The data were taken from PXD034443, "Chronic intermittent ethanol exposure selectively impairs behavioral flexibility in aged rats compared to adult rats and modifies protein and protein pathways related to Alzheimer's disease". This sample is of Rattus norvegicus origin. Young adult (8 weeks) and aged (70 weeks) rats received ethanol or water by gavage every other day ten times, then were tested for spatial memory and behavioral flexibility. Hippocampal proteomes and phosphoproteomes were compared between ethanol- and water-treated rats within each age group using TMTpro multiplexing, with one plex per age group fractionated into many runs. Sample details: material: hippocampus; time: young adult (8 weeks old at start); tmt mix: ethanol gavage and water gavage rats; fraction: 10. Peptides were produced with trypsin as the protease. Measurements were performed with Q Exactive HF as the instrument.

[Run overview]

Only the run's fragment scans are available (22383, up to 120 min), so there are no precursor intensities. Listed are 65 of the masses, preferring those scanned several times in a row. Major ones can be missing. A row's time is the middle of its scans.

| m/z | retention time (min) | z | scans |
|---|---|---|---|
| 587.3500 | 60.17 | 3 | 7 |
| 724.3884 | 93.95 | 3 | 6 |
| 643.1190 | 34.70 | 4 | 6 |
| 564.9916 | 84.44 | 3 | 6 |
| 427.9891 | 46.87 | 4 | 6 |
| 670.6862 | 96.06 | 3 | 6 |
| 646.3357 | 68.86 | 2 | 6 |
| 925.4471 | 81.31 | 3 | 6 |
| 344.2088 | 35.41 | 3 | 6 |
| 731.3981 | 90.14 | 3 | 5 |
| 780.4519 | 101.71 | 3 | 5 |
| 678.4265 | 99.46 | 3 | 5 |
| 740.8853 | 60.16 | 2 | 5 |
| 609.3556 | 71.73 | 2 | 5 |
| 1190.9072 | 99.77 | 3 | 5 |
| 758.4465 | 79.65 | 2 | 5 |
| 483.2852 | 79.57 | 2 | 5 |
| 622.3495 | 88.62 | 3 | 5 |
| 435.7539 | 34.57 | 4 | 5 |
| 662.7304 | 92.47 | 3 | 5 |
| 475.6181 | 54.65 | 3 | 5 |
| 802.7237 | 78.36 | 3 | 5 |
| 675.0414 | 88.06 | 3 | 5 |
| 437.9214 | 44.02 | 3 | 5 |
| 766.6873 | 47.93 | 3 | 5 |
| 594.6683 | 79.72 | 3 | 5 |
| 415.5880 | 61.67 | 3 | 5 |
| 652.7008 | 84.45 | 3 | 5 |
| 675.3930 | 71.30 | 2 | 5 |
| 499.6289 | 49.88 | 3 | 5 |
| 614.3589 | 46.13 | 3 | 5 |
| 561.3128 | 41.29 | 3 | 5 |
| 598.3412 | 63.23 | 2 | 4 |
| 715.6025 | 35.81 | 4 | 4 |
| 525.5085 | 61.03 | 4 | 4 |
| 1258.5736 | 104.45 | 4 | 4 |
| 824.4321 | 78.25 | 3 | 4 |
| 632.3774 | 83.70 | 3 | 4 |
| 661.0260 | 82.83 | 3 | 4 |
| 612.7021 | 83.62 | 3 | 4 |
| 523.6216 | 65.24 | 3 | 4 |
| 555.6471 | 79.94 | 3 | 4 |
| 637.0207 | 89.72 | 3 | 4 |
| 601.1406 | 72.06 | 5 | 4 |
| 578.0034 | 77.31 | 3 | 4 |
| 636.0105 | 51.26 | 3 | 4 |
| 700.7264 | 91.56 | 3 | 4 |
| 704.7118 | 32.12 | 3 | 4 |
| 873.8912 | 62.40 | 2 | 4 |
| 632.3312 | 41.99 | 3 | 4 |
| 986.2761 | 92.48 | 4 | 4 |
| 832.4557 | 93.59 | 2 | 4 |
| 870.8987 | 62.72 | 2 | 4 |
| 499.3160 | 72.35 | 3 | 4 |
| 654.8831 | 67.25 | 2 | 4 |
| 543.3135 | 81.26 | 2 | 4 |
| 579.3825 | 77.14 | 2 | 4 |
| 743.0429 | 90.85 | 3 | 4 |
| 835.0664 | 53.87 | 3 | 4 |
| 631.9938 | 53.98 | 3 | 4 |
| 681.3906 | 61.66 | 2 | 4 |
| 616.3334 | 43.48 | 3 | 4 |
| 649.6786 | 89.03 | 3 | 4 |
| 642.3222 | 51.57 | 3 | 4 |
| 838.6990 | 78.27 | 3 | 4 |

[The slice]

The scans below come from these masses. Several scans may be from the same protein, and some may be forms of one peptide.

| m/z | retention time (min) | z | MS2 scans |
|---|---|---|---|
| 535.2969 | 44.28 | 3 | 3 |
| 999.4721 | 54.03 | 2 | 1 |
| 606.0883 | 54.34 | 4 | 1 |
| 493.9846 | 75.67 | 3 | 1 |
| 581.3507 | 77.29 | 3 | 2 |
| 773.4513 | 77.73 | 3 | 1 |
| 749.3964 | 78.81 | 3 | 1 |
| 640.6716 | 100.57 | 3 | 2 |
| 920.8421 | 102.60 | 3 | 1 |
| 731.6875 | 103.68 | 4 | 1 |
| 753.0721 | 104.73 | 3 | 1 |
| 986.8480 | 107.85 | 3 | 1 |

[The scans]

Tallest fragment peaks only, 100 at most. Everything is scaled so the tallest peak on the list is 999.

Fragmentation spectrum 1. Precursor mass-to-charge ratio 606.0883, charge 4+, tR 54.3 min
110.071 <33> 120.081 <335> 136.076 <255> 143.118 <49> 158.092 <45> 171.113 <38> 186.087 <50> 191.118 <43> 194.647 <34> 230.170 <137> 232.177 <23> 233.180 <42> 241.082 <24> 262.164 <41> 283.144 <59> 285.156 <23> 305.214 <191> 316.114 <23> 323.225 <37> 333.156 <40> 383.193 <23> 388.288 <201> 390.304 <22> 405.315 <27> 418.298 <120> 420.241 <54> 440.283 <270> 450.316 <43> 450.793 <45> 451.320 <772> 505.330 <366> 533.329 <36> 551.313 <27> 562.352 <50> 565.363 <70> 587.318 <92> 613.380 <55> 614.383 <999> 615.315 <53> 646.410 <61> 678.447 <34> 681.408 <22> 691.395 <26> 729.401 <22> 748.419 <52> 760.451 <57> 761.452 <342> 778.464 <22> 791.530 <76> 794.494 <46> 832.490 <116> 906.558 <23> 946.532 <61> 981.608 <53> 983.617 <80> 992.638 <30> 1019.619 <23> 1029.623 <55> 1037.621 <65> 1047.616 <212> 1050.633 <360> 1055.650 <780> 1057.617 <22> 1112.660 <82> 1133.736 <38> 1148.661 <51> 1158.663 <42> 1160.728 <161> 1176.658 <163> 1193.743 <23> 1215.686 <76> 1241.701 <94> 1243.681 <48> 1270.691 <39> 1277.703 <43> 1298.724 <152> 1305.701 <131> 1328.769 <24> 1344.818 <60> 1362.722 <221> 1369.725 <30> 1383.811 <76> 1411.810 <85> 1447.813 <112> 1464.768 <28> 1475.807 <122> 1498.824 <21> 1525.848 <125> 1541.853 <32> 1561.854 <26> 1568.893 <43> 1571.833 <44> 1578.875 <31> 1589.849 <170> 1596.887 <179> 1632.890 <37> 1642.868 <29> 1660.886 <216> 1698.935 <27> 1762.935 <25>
Matched peaks: 451.320 = y1 | 614.383 = y2 | 761.452 = y3 | 832.490 = y4 | 946.532 = y5 | 615.315 = b2 | 1047.616 = b3 | 1176.658 = b4 | 1305.701 = b5 | 1362.722 = b6 | 1475.807 = b7 | 1589.849 = b8 | 1660.886 = b9 | 551.313 = b2-CH4SO | 983.617 = b3-CH4SO | 1112.660 = b4-CH4SO | 1241.701 = b5-CH4SO | 1298.724 = b6-CH4SO | 1411.810 = b7-CH4SO | 729.401 = b7-H2O++ | 1525.848 = b8-CH4SO | 1571.833 = b8-H2O | 1596.887 = b9-CH4SO | 1642.868 = b9-H2O | 587.318 = a2 | 1019.619 = a3 | 1148.661 = a4 | 1277.703 = a5 | 1447.813 = a7 | 1561.854 = a8 | 1632.890 = a9 | 143.118 = internal-GL-CO | 158.092 = internal-NA-CO | 171.113 = internal-GL | 186.087 = internal-NA | 285.156 = internal-GLN | 316.114 = internal-EEG | 333.156 = internal-NAF | 562.352 = internal-K[TMTpro]E | 691.395 = internal-K[TMTpro]EE | 748.419 = internal-K[TMTpro]EEG | 120.081 = F immonium | 136.076 = Y immonium | 305.214 = whole tag
Matches:
1. [TMTpro]-M[Oxidation]YK[TMTpro]EEGLNAFYK[TMTpro] (0.99)
From: Solute carrier family 25 member 3 (Slc25a3, P16036)

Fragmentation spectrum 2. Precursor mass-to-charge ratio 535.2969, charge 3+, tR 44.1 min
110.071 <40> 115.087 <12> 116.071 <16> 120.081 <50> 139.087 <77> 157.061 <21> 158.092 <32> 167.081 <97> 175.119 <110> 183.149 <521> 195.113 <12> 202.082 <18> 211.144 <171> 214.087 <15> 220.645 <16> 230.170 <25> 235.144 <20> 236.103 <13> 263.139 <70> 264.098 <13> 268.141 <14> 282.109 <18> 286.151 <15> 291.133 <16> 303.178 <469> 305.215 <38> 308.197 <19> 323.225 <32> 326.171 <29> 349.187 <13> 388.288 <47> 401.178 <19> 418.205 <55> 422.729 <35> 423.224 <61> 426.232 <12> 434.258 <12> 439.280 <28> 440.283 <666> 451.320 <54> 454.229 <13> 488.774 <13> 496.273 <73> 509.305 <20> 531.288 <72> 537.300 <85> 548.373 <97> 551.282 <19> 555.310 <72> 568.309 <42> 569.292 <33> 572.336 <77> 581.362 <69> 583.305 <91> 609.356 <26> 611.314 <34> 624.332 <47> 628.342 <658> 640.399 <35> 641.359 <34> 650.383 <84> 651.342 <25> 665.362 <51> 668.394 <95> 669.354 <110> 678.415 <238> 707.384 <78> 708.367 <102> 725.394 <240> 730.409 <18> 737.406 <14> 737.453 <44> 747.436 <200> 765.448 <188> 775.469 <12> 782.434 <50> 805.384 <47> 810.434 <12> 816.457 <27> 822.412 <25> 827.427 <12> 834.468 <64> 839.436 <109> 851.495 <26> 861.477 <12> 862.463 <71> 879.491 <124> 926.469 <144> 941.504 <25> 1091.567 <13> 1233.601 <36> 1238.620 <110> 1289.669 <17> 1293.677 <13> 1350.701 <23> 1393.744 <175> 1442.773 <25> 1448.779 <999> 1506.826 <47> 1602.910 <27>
Matched peaks: -
Matches: no reliable match

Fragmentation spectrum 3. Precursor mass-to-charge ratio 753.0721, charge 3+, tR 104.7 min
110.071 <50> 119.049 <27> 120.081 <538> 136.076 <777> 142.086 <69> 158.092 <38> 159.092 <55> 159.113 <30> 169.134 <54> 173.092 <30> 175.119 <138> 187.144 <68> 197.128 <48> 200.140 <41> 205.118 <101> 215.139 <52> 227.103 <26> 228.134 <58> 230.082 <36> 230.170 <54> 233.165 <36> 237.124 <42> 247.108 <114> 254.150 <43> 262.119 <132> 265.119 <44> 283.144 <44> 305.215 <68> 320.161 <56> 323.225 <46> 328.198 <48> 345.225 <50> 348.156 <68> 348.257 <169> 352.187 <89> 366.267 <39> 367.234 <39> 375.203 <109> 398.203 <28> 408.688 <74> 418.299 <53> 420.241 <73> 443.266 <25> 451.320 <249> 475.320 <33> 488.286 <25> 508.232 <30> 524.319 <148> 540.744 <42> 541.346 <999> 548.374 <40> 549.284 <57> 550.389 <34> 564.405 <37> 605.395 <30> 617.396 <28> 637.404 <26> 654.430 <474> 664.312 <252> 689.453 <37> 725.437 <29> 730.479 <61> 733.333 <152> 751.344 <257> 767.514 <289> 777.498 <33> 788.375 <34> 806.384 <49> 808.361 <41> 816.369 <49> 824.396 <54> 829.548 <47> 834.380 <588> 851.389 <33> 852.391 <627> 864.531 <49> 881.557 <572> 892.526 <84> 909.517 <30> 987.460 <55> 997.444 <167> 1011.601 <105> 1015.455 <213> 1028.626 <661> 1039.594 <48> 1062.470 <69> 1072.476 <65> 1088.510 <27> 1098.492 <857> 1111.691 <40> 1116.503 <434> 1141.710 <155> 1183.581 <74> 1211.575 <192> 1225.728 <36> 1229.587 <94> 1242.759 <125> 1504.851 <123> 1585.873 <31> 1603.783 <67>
Matched peaks: 175.119 = y1 | 345.225 = y3 | 541.346 = y5 | 654.430 = y6 | 767.514 = y7 | 881.557 = y8 | 1028.626 = y9 | 1141.710 = y10 | 1242.759 = y11 | 420.241 = b1 | 549.284 = b2 | 664.312 = b3 | 751.344 = b4 | 852.391 = b5 | 1015.455 = b6 | 1116.503 = b7 | 1229.587 = b8 | 1603.783 = b11 | 158.092 = y1-NH3 | 328.198 = y3-NH3 | 524.319 = y5-NH3 | 637.404 = y6-NH3 | 864.531 = y8-NH3 | 1011.601 = y9-NH3 | 1225.728 = y11-NH3 | 733.333 = b4-H2O | 834.380 = b5-H2O | 997.444 = b6-H2O | 1098.492 = b7-H2O | 1211.575 = b8-H2O | 824.396 = a5 | 987.460 = a6 | 1088.510 = a7 | 169.134 = internal-PV-CO | 187.144 = internal-TL-CO | 197.128 = internal-PV | 200.140 = internal-NL-CO | 215.139 = internal-TL | 228.134 = internal-NL | 237.124 = internal-TY-CO | 247.108 = internal-TY-H2O | 254.150 = internal-PVG | 262.119 = internal-FN | 265.119 = internal-TY | 367.234 = internal-IPVG | 375.203 = internal-LFN | 488.286 = internal-LFNL | 120.081 = F immonium | 136.076 = Y immonium | 305.215 = whole tag
Matches:
1. [TMTpro]-DEDSTYTLFNLIPVGLR (0.99)
From: Fibroblast growth factor 13 (Fgf13, Q9ERW3)

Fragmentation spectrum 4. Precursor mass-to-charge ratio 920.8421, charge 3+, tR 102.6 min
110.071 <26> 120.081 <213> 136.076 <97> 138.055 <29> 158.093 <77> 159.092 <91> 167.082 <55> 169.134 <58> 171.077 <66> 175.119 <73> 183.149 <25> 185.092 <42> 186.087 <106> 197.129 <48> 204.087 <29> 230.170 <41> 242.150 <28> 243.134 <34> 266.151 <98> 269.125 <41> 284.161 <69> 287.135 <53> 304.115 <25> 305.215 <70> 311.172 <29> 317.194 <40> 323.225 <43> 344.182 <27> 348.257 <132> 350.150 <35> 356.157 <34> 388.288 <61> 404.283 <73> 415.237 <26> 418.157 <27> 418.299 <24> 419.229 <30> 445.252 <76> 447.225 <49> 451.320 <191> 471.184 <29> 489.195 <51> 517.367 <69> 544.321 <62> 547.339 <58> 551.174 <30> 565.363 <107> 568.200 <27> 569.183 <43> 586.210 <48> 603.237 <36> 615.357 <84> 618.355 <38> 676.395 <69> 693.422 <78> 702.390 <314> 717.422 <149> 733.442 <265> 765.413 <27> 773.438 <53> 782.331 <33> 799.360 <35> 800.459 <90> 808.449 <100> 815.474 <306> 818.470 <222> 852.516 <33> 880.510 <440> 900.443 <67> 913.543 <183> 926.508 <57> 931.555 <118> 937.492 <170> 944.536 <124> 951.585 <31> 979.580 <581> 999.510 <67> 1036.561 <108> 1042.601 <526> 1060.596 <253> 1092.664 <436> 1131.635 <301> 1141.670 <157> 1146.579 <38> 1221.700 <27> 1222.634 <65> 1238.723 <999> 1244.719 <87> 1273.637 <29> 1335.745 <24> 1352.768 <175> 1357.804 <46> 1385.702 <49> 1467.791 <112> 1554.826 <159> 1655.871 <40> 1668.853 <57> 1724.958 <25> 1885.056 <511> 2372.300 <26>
Matched peaks: 451.320 = y1 | 565.363 = y2 | 693.422 = y3 | 808.449 = y4 | 937.492 = y5 | 1036.561 = y6 | 1222.634 = y7 | 1385.702 = y8 | 1668.853 = y11 | 404.283 = b1 | 517.367 = b2 | 733.442 = b4 | 880.510 = b5 | 979.580 = b6 | 1092.664 = b7 | 1724.958 = b12 | 676.395 = y3-NH3 | 1357.804 = b10-H2O | 852.516 = a5 | 951.585 = a6 | 266.151 = internal-PSV-H2O | 284.161 = internal-PSV | 447.225 = internal-PSVY | 120.081 = F immonium | 136.076 = Y immonium | 159.092 = W immonium | 305.215 = whole tag
Matches:
1. [TMTpro]-VISEFVIPSVYWVEDQNK[TMTpro] (0.99)
From: E3 ubiquitin-protein ligase makorin-2 (Mkrn2, Q5XI23)

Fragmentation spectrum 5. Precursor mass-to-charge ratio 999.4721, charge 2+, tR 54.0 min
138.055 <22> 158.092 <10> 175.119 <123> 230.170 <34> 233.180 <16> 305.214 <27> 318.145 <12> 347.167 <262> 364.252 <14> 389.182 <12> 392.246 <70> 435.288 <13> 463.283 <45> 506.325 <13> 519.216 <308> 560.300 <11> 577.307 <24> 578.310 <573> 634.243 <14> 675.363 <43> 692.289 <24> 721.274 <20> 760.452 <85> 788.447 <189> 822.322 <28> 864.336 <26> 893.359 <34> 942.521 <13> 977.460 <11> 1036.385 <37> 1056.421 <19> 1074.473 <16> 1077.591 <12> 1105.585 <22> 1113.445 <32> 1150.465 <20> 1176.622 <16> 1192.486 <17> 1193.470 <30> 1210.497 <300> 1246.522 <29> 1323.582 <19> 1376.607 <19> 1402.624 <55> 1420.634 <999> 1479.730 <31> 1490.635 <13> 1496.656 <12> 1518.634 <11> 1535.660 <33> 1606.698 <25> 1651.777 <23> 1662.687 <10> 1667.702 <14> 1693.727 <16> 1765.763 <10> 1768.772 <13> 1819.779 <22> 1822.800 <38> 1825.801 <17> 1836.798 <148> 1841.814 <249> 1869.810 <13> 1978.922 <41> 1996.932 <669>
Matched peaks: 175.119 = y1 | 347.167 = y3 | 519.216 = y5 | 634.243 = y6 | 721.274 = y7 | 822.322 = y8 | 893.359 = y9 | 1056.421 = y10 | 1113.445 = y11 | 1210.497 = y12 | 1323.582 = y13 | 1420.634 = y14 | 1535.660 = y15 | 1606.698 = y16 | 392.246 = b1 | 463.283 = b2 | 578.310 = b3 | 675.363 = b4 | 788.447 = b5 | 942.521 = b7 | 1105.585 = b8 | 1176.622 = b9 | 1479.730 = b12 | 1651.777 = b14 | 158.092 = y1-NH3 | 1192.486 = y12-H2O | 1193.470 = y12-NH3 | 1402.624 = y14-H2O | 1518.634 = y15-NH3 | 560.300 = b3-H2O | 364.252 = a1 | 435.288 = a2 | 760.452 = a5 | 1077.591 = a8 | 318.145 = internal-PGY | 389.182 = internal-PGYA | 305.214 = whole tag
Matches:
1. [TMTpro]-SADPLPGYATSDGDGDR (0.99)
From: Brain-enriched guanylate kinase-associated protein (Begain, O88881)

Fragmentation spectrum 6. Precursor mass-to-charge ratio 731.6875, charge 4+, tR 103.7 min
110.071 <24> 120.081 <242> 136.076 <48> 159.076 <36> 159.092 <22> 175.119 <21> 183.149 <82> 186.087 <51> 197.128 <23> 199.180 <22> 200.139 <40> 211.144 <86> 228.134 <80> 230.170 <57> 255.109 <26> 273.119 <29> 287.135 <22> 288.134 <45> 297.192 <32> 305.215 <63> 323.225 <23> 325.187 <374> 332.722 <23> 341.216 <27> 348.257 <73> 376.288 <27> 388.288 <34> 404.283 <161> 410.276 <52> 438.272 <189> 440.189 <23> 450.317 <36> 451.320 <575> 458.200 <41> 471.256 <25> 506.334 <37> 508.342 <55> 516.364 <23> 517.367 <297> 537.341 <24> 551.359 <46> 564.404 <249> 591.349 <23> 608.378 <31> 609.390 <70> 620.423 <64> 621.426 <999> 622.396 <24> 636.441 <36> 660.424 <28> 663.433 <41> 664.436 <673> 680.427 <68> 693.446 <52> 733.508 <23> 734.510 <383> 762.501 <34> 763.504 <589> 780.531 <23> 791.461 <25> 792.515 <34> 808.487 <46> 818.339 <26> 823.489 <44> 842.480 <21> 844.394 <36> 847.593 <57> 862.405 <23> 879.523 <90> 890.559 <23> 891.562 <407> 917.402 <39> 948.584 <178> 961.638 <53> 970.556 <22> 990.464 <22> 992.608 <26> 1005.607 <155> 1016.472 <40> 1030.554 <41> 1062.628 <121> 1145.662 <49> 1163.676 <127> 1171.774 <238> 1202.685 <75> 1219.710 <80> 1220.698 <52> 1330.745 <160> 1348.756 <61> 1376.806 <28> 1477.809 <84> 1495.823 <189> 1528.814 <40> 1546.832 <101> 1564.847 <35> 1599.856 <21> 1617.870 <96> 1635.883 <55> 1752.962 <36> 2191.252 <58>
Matched peaks: 451.320 = y1 | 564.404 = y2 | 621.426 = y3 | 734.510 = y4 | 847.593 = y5 | 961.638 = y6 | 1171.774 = y8 | 404.283 = b1 | 517.367 = b2 | 664.436 = b3 | 763.504 = b4 | 891.562 = b5 | 948.584 = b6 | 1005.607 = b7 | 1062.628 = b8 | 1163.676 = b9 | 1220.698 = b10 | 1348.756 = b11 | 1495.823 = b12 | 1752.962 = b15 | 1145.662 = b9-H2O | 1202.685 = b10-H2O | 1330.745 = b11-H2O | 1477.809 = b12-H2O | 1564.847 = b13-H2O | 1635.883 = b14-H2O | 376.288 = a1 | 636.441 = a3 | 159.076 = internal-GT | 183.149 = internal-PL-CO | 186.087 = internal-QG | 197.128 = internal-VP | 200.139 = internal-VQ-CO | 211.144 = internal-PL | 228.134 = internal-VQ | 273.119 = internal-GGGT | 287.135 = internal-TGQ | 325.187 = internal-PLN | 341.216 = internal-LNL | 438.272 = internal-PLNL | 551.359 = internal-PLNLI | 608.378 = internal-PLNLIG | 120.081 = F immonium | 305.215 = whole tag
Matches:
1. [TMTpro]-VIFVQGGGTGQFSAVPLNLIGLK[TMTpro] (0.99)
From: Phosphoserine aminotransferase (Psat1, A0A0G2KAC0)

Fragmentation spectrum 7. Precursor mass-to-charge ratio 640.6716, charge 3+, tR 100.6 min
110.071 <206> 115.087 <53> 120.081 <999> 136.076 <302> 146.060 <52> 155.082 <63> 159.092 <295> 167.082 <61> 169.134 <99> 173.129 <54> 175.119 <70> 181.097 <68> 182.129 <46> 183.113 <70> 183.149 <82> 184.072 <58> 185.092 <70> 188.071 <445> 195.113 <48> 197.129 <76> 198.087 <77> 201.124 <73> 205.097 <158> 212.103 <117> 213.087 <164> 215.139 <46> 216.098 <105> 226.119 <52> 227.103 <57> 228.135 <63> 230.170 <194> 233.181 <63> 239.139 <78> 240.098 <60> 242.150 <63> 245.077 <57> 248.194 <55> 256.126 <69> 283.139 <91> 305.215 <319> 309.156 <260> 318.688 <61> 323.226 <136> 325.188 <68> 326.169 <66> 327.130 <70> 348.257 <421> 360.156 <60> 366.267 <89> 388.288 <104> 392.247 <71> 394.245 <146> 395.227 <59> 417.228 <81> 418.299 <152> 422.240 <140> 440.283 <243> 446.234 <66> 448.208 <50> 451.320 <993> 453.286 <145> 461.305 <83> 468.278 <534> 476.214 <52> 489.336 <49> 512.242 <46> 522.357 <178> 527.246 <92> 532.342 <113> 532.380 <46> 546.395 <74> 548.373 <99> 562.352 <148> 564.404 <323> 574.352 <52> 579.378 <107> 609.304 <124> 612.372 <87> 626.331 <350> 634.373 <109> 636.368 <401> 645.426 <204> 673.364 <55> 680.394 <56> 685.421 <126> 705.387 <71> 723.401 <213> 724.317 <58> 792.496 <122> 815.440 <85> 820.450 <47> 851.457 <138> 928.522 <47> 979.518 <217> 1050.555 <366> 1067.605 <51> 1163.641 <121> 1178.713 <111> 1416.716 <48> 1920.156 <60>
Matched peaks: 205.097 = y1 | 626.331 = y5 | 468.278 = b1 | 636.368 = b3 | 723.401 = b4 | 851.457 = b5 | 979.518 = b6 | 1050.555 = b7 | 1163.641 = b8 | 609.304 = y5-NH3 | 705.387 = b4-H2O | 440.283 = a1 | 309.156 = internal-PPN | 325.188 = internal-PNL | 422.240 = internal-PPNL | 136.076 = Y immonium | 159.092 = W immonium | 305.215 = whole tag
Matches:
1. [TMTpro]-YPASQQALMPPNLW (0.99)
From: Brain-enriched guanylate kinase-associated protein (Begain, O88881)

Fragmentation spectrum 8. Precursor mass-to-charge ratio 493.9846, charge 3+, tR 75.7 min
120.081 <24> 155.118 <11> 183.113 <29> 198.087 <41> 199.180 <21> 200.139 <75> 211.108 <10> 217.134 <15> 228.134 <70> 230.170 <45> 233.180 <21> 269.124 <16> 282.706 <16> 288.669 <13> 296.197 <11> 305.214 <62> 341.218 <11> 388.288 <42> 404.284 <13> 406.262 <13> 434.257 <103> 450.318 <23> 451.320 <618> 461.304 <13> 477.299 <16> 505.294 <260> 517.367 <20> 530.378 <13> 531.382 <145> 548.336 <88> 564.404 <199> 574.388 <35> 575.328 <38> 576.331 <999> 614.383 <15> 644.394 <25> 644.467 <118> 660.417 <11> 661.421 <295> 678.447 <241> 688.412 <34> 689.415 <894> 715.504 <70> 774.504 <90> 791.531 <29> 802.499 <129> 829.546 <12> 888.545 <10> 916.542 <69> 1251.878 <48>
Matched peaks: 451.320 = y1 | 564.404 = y2 | 282.706 = y2++ | 678.447 = y3 | 791.531 = y4 | 434.257 = b1 | 505.294 = b2 | 576.331 = b3 | 689.415 = b4 | 802.499 = b5 | 916.542 = b6 | 661.421 = y3-NH3 | 774.504 = y4-NH3 | 406.262 = a1 | 477.299 = a2 | 548.336 = a3 | 888.545 = a6 | 200.139 = internal-LN-CO | 228.134 = internal-LN | 341.218 = internal-LLN | 305.214 = whole tag
Matches:
1. [TMTpro]-EAALLNLK[TMTpro] (0.99)
From: Large ribosomal subunit protein mL44 (Mrpl44, A6JW80)

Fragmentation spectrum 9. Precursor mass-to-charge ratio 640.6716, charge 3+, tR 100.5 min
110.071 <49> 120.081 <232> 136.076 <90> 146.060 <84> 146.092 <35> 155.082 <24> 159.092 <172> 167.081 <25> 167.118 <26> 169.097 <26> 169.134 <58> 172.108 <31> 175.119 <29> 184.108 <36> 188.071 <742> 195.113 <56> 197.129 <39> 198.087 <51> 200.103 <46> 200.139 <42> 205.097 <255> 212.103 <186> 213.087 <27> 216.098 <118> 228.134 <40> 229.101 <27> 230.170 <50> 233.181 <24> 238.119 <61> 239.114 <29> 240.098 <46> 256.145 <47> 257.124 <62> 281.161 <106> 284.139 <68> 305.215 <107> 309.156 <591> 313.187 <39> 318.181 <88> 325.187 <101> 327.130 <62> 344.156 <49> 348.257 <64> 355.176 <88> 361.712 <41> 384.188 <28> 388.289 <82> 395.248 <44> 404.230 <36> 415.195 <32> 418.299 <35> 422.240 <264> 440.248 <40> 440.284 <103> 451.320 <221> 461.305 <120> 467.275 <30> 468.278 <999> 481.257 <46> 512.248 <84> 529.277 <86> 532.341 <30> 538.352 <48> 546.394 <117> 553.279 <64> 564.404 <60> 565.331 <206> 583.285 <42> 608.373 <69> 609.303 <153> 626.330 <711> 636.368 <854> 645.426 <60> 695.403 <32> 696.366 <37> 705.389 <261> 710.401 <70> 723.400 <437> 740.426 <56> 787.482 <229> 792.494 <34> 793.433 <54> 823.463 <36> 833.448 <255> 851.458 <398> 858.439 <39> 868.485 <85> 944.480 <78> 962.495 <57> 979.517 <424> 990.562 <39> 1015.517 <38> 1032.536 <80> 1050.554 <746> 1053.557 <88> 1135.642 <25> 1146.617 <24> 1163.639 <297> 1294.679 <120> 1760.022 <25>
The same precursor as scan 7 and at about the same time. The peaks in common include that scan's b3, b4, b5, b6, b7, b8, y1 and y5.
Matched peaks: 205.097 = y1 | 318.181 = y2 | 529.277 = y4 | 626.330 = y5 | 468.278 = b1 | 565.331 = b2 | 636.368 = b3 | 723.400 = b4 | 851.458 = b5 | 979.517 = b6 | 1050.554 = b7 | 1163.639 = b8 | 1294.679 = b9 | 415.195 = y3-NH3 | 512.248 = y4-NH3 | 609.303 = y5-NH3 | 705.389 = b4-H2O | 833.448 = b5-H2O | 962.495 = b6-NH3 | 1032.536 = b7-H2O | 1146.617 = b8-NH3 | 440.284 = a1 | 608.373 = a3 | 695.403 = a4 | 823.463 = a5 | 1135.642 = a8 | 167.118 = internal-PP-CO | 169.097 = internal-PA | 172.108 = internal-QA-CO | 184.108 = internal-PN-CO | 195.113 = internal-PP | 198.087 = internal-SQ-H2O | 200.103 = internal-QA | 200.139 = internal-NL-CO | 212.103 = internal-PN | 216.098 = internal-SQ | 228.134 = internal-NL | 229.101 = internal-MP | 257.124 = internal-QQ | 309.156 = internal-PPN | 313.187 = internal-QAL | 325.187 = internal-PNL | 344.156 = internal-SQQ | 384.188 = internal-PASQ | 422.240 = internal-PPNL | 583.285 = internal-PASQQA | 136.076 = Y immonium | 159.092 = W immonium | 305.215 = whole tag
Matches:
1. [TMTpro]-YPASQQALMPPNLW (0.99)
From: Brain-enriched guanylate kinase-associated protein (Begain, O88881)

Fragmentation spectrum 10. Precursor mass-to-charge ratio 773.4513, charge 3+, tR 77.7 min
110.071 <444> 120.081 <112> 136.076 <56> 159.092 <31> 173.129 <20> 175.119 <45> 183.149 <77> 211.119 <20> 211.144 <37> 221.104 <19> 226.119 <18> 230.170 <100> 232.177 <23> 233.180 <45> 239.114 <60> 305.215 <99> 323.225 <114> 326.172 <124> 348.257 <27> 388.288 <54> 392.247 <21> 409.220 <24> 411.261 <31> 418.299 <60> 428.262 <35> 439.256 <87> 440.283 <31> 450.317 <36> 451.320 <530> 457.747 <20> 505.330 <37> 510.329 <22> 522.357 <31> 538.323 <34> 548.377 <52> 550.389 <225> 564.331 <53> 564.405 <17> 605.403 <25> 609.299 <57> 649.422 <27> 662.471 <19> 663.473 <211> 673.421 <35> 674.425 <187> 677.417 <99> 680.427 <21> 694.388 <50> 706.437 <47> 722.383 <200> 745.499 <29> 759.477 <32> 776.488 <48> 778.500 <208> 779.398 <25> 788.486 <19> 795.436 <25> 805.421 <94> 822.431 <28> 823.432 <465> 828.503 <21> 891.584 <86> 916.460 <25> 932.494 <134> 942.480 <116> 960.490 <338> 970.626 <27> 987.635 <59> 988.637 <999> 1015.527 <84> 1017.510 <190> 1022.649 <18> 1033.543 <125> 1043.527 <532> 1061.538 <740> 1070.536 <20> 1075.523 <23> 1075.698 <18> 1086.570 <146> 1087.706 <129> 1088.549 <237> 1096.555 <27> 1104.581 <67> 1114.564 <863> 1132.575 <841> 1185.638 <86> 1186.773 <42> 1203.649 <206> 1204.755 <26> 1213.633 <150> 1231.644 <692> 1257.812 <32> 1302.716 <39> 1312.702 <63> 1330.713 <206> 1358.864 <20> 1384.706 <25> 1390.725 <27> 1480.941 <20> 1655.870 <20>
Matched peaks: 451.320 = y1 | 550.389 = y2 | 663.473 = y3 | 778.500 = y4 | 891.584 = y5 | 988.637 = y6 | 1087.706 = y7 | 1186.773 = y8 | 1257.812 = y9 | 1358.864 = y10 | 392.247 = b1 | 609.299 = b3 | 722.383 = b4 | 823.432 = b5 | 960.490 = b6 | 1061.538 = b7 | 1132.575 = b8 | 1231.644 = b9 | 1330.713 = b10 | 1655.870 = b13 | 970.626 = y6-H2O | 805.421 = b5-H2O | 942.480 = b6-H2O | 1043.527 = b7-H2O | 1114.564 = b8-H2O | 1213.633 = b9-H2O | 1312.702 = b10-H2O | 694.388 = a4 | 795.436 = a5 | 932.494 = a6 | 1033.543 = a7 | 1104.581 = a8 | 1203.649 = a9 | 1302.716 = a10 | 183.149 = internal-PL-CO | 211.119 = internal-TH-CO | 211.144 = internal-PL | 221.104 = internal-TH-H2O | 239.114 = internal-TH | 326.172 = internal-PLD | 409.220 = internal-GLTH | 439.256 = internal-PLDL | 538.323 = internal-PLDLV | 110.071 = H immonium | 305.215 = whole tag
Matches:
1. [TMTpro]-SC[Carbamidomethyl]GLTHTAVVPLDLVK[TMTpro] (0.99)
From: Solute carrier family 25 member 3 (Slc25a3, P16036)

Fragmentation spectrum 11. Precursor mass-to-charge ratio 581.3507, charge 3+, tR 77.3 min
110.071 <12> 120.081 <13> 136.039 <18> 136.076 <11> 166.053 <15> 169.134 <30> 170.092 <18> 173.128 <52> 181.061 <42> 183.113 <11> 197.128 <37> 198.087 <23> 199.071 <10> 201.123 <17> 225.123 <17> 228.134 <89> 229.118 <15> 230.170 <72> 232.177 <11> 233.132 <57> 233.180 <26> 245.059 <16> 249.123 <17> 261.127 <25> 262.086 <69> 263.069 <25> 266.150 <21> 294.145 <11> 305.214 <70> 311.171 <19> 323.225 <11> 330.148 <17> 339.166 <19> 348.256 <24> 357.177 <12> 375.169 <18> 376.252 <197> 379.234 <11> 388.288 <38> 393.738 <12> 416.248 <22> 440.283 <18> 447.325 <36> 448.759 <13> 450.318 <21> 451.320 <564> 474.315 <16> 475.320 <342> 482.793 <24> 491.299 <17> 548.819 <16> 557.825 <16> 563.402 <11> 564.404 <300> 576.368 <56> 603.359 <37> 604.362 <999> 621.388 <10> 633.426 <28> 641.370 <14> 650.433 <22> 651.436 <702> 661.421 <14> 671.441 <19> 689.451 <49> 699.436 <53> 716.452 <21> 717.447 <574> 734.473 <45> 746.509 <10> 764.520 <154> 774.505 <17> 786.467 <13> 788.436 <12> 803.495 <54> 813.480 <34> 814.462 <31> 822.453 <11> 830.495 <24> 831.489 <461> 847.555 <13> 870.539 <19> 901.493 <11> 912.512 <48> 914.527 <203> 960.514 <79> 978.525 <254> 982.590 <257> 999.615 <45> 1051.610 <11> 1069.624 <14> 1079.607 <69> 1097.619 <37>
Matched peaks: 451.320 = y1 | 564.404 = y2 | 651.436 = y3 | 764.520 = y4 | 376.252 = b1 | 475.320 = b2 | 604.362 = b3 | 717.447 = b4 | 831.489 = b5 | 978.525 = b6 | 633.426 = y3-H2O | 746.509 = y4-H2O | 847.555 = y5-CH4SO | 699.436 = b4-H2O | 813.480 = b5-H2O | 814.462 = b5-NH3 | 914.527 = b6-CH4SO | 960.514 = b6-H2O | 348.256 = a1 | 447.325 = a2 | 576.368 = a3 | 689.451 = a4 | 803.495 = a5 | 173.128 = internal-IS-CO | 183.113 = internal-IS-H2O | 201.123 = internal-IS | 228.134 = internal-LN | 229.118 = internal-VE | 233.132 = internal-M[Oxidation]I-CO | 261.127 = internal-M[Oxidation]I | 262.086 = internal-NM[Oxidation] | 339.166 = internal-ELN-H2O | 357.177 = internal-ELN | 375.169 = internal-LNM[Oxidation] | 305.214 = whole tag
Matches:
1. [TMTpro]-AVELNM[Oxidation]ISLK[TMTpro] (0.99)
From: Phosphoserine aminotransferase (Psat1, A0A0G2KAC0)

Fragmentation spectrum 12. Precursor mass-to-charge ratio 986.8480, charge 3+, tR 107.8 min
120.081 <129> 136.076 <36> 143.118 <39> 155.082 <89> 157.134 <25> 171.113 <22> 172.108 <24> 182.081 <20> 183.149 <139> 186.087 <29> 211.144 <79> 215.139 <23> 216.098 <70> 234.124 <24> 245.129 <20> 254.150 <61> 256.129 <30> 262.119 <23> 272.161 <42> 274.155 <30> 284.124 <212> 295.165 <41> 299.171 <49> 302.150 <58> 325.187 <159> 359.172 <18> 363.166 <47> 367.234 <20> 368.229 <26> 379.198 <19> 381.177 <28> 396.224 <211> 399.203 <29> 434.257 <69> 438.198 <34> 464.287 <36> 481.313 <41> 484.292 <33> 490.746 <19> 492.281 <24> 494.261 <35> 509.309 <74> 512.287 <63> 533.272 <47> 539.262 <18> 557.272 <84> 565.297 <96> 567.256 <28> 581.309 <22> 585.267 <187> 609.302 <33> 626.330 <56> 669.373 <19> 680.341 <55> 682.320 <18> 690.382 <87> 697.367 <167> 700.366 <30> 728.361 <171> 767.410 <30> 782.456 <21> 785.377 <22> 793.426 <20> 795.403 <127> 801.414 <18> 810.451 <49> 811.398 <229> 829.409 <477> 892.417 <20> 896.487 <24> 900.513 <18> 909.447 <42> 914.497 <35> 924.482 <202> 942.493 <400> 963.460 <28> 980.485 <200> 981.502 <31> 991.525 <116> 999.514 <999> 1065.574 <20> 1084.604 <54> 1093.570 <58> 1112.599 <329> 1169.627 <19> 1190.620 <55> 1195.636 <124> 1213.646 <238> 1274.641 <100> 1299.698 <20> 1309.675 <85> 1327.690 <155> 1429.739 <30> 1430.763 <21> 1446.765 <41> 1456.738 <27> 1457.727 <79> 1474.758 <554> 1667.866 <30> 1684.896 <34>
Matched peaks: 182.081 = y1 | 295.165 = y2 | 690.382 = y6 | 991.525 = y9 | 1274.641 = y12 | 434.257 = b1 | 565.297 = b2 | 728.361 = b3 | 829.409 = b4 | 942.493 = b5 | 999.514 = b6 | 1112.599 = b7 | 1213.646 = b8 | 1327.690 = b9 | 1474.758 = b10 | 1684.896 = b12 | 811.398 = b4-H2O | 924.482 = b5-H2O | 981.502 = b6-H2O | 1195.636 = b8-H2O | 1309.675 = b9-H2O | 1456.738 = b10-H2O | 1457.727 = b10-NH3 | 1667.866 = b12-NH3 | 700.366 = a3 | 801.414 = a4 | 914.497 = a5 | 1084.604 = a7 | 1299.698 = a9 | 1446.765 = a10 | 143.118 = internal-LG-CO | 155.082 = internal-PG | 171.113 = internal-LG | 183.149 = internal-PI-CO | 186.087 = internal-NA | 211.144 = internal-PI | 215.139 = internal-TL | 216.098 = internal-TN | 234.124 = internal-NF-CO | 245.129 = internal-FP | 254.150 = internal-TLG-H2O | 262.119 = internal-NF | 272.161 = internal-TLG | 284.124 = internal-PGE | 299.171 = internal-LNA | 302.150 = internal-PGF | 325.187 = internal-PLN | 359.172 = internal-NFP | 363.166 = internal-TNF | 381.177 = internal-PGEP | 396.224 = internal-PLNA | 399.203 = internal-PGFP | 438.198 = internal-PGEPG | 494.261 = internal-PIPGE | 509.309 = internal-PLNAI | 512.287 = internal-PGFPL | 585.267 = internal-PGEPGF | 626.330 = internal-PGFPLN | 120.081 = F immonium | 136.076 = Y immonium
Matches:
1. [TMTpro]-EMYTLGITNFPIPGEPGFPLNAIY (0.99)
From: Actin-related protein 2/3 complex subunit 3 (Arpc3_predicted, A6J198)

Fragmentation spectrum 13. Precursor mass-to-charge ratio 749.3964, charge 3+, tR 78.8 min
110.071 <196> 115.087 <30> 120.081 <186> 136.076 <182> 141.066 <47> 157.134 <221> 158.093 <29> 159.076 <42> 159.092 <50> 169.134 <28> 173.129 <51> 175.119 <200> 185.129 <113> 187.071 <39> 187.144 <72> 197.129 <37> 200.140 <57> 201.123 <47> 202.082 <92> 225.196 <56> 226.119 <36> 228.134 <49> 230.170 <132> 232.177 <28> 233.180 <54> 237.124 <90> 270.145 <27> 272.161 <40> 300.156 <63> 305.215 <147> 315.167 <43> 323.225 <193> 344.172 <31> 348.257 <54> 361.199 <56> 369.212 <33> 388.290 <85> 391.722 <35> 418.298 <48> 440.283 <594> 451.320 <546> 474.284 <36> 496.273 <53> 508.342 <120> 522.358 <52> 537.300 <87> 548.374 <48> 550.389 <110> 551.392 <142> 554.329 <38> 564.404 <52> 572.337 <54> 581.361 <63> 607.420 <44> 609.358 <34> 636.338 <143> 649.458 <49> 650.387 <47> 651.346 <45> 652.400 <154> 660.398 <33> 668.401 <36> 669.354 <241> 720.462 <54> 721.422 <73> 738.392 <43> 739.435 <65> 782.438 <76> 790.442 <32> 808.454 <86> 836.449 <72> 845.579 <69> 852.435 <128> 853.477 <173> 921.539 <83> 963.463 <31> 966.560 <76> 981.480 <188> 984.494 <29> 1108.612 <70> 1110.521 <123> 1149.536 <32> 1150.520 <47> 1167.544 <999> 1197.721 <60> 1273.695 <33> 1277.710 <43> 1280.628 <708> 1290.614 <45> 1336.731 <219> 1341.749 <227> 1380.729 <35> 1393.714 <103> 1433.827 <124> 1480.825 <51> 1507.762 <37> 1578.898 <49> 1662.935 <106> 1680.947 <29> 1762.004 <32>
Matched peaks: 175.119 = y1 | 361.199 = y2 | 474.284 = y3 | 738.392 = y5 | 852.435 = y6 | 981.480 = y7 | 1110.521 = y8 | 1167.544 = y9 | 1280.628 = y10 | 1393.714 = y11 | 1507.762 = y12 | 652.400 = b3 | 739.435 = b4 | 853.477 = b5 | 966.560 = b6 | 158.093 = y1-NH3 | 344.172 = y2-NH3 | 963.463 = y7-H2O | 1149.536 = y9-H2O | 1150.520 = y9-NH3 | 721.422 = b4-H2O | 836.449 = b5-NH3 | 348.257 = a1 | 300.156 = internal-LGE | 315.167 = internal-SNI | 136.076 = Y immonium | 159.092 = W immonium | 305.215 = whole tag
Matches:
1. [TMTpro]-ALYSNILGEENTYLWR (0.98)
From: Solute carrier family 25 member 3 (Slc25a3, P16036)

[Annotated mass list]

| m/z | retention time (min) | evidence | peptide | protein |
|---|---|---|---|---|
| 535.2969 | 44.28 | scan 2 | no label | - |
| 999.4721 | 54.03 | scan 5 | [TMTpro]-SADPLPGYATSDGDGDR | Begain |
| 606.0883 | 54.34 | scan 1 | [TMTpro]-M[Oxidation]YK[TMTpro]EEGLNAFYK[TMTpro] | Slc25a3 |
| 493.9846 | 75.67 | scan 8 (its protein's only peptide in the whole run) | [TMTpro]-EAALLNLK[TMTpro] | Mrpl44 (rests on one peptide) |
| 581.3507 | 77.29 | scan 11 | [TMTpro]-AVELNM[Oxidation]ISLK[TMTpro] | Psat1 |
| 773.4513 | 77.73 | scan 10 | [TMTpro]-SC[Carbamidomethyl]GLTHTAVVPLDLVK[TMTpro] | Slc25a3 |
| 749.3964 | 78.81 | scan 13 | [TMTpro]-ALYSNILGEENTYLWR | Slc25a3 |
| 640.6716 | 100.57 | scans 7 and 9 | [TMTpro]-YPASQQALMPPNLW | Begain |
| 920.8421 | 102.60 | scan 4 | [TMTpro]-VISEFVIPSVYWVEDQNK[TMTpro] | Mkrn2 |
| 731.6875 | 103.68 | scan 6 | [TMTpro]-VIFVQGGGTGQFSAVPLNLIGLK[TMTpro] | Psat1 |
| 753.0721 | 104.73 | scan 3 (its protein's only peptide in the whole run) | [TMTpro]-DEDSTYTLFNLIPVGLR | Fgf13 (rests on one peptide) |
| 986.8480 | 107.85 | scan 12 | [TMTpro]-EMYTLGITNFPIPGEPGFPLNAIY | Actin-related protein 2/3 complex subunit 3 (A6J198) |

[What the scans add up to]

- Scans 1, 10 and 13: 3 peptides of Solute carrier family 25 member 3 (Slc25a3, P16036). These scans cover residues 69-84, 140-155 and 201-212 of its 356 residues.
- Scans 5, 7 and 9: 2 peptides of Brain-enriched guanylate kinase-associated protein (Begain, O88881). These scans cover residues 400-413 and 525-541 of its 611 residues.
- Scans 6 and 11: 2 peptides of Phosphoserine aminotransferase (Psat1, A0A0G2KAC0). These scans cover residues 72-94 and 324-333 of its 370 residues.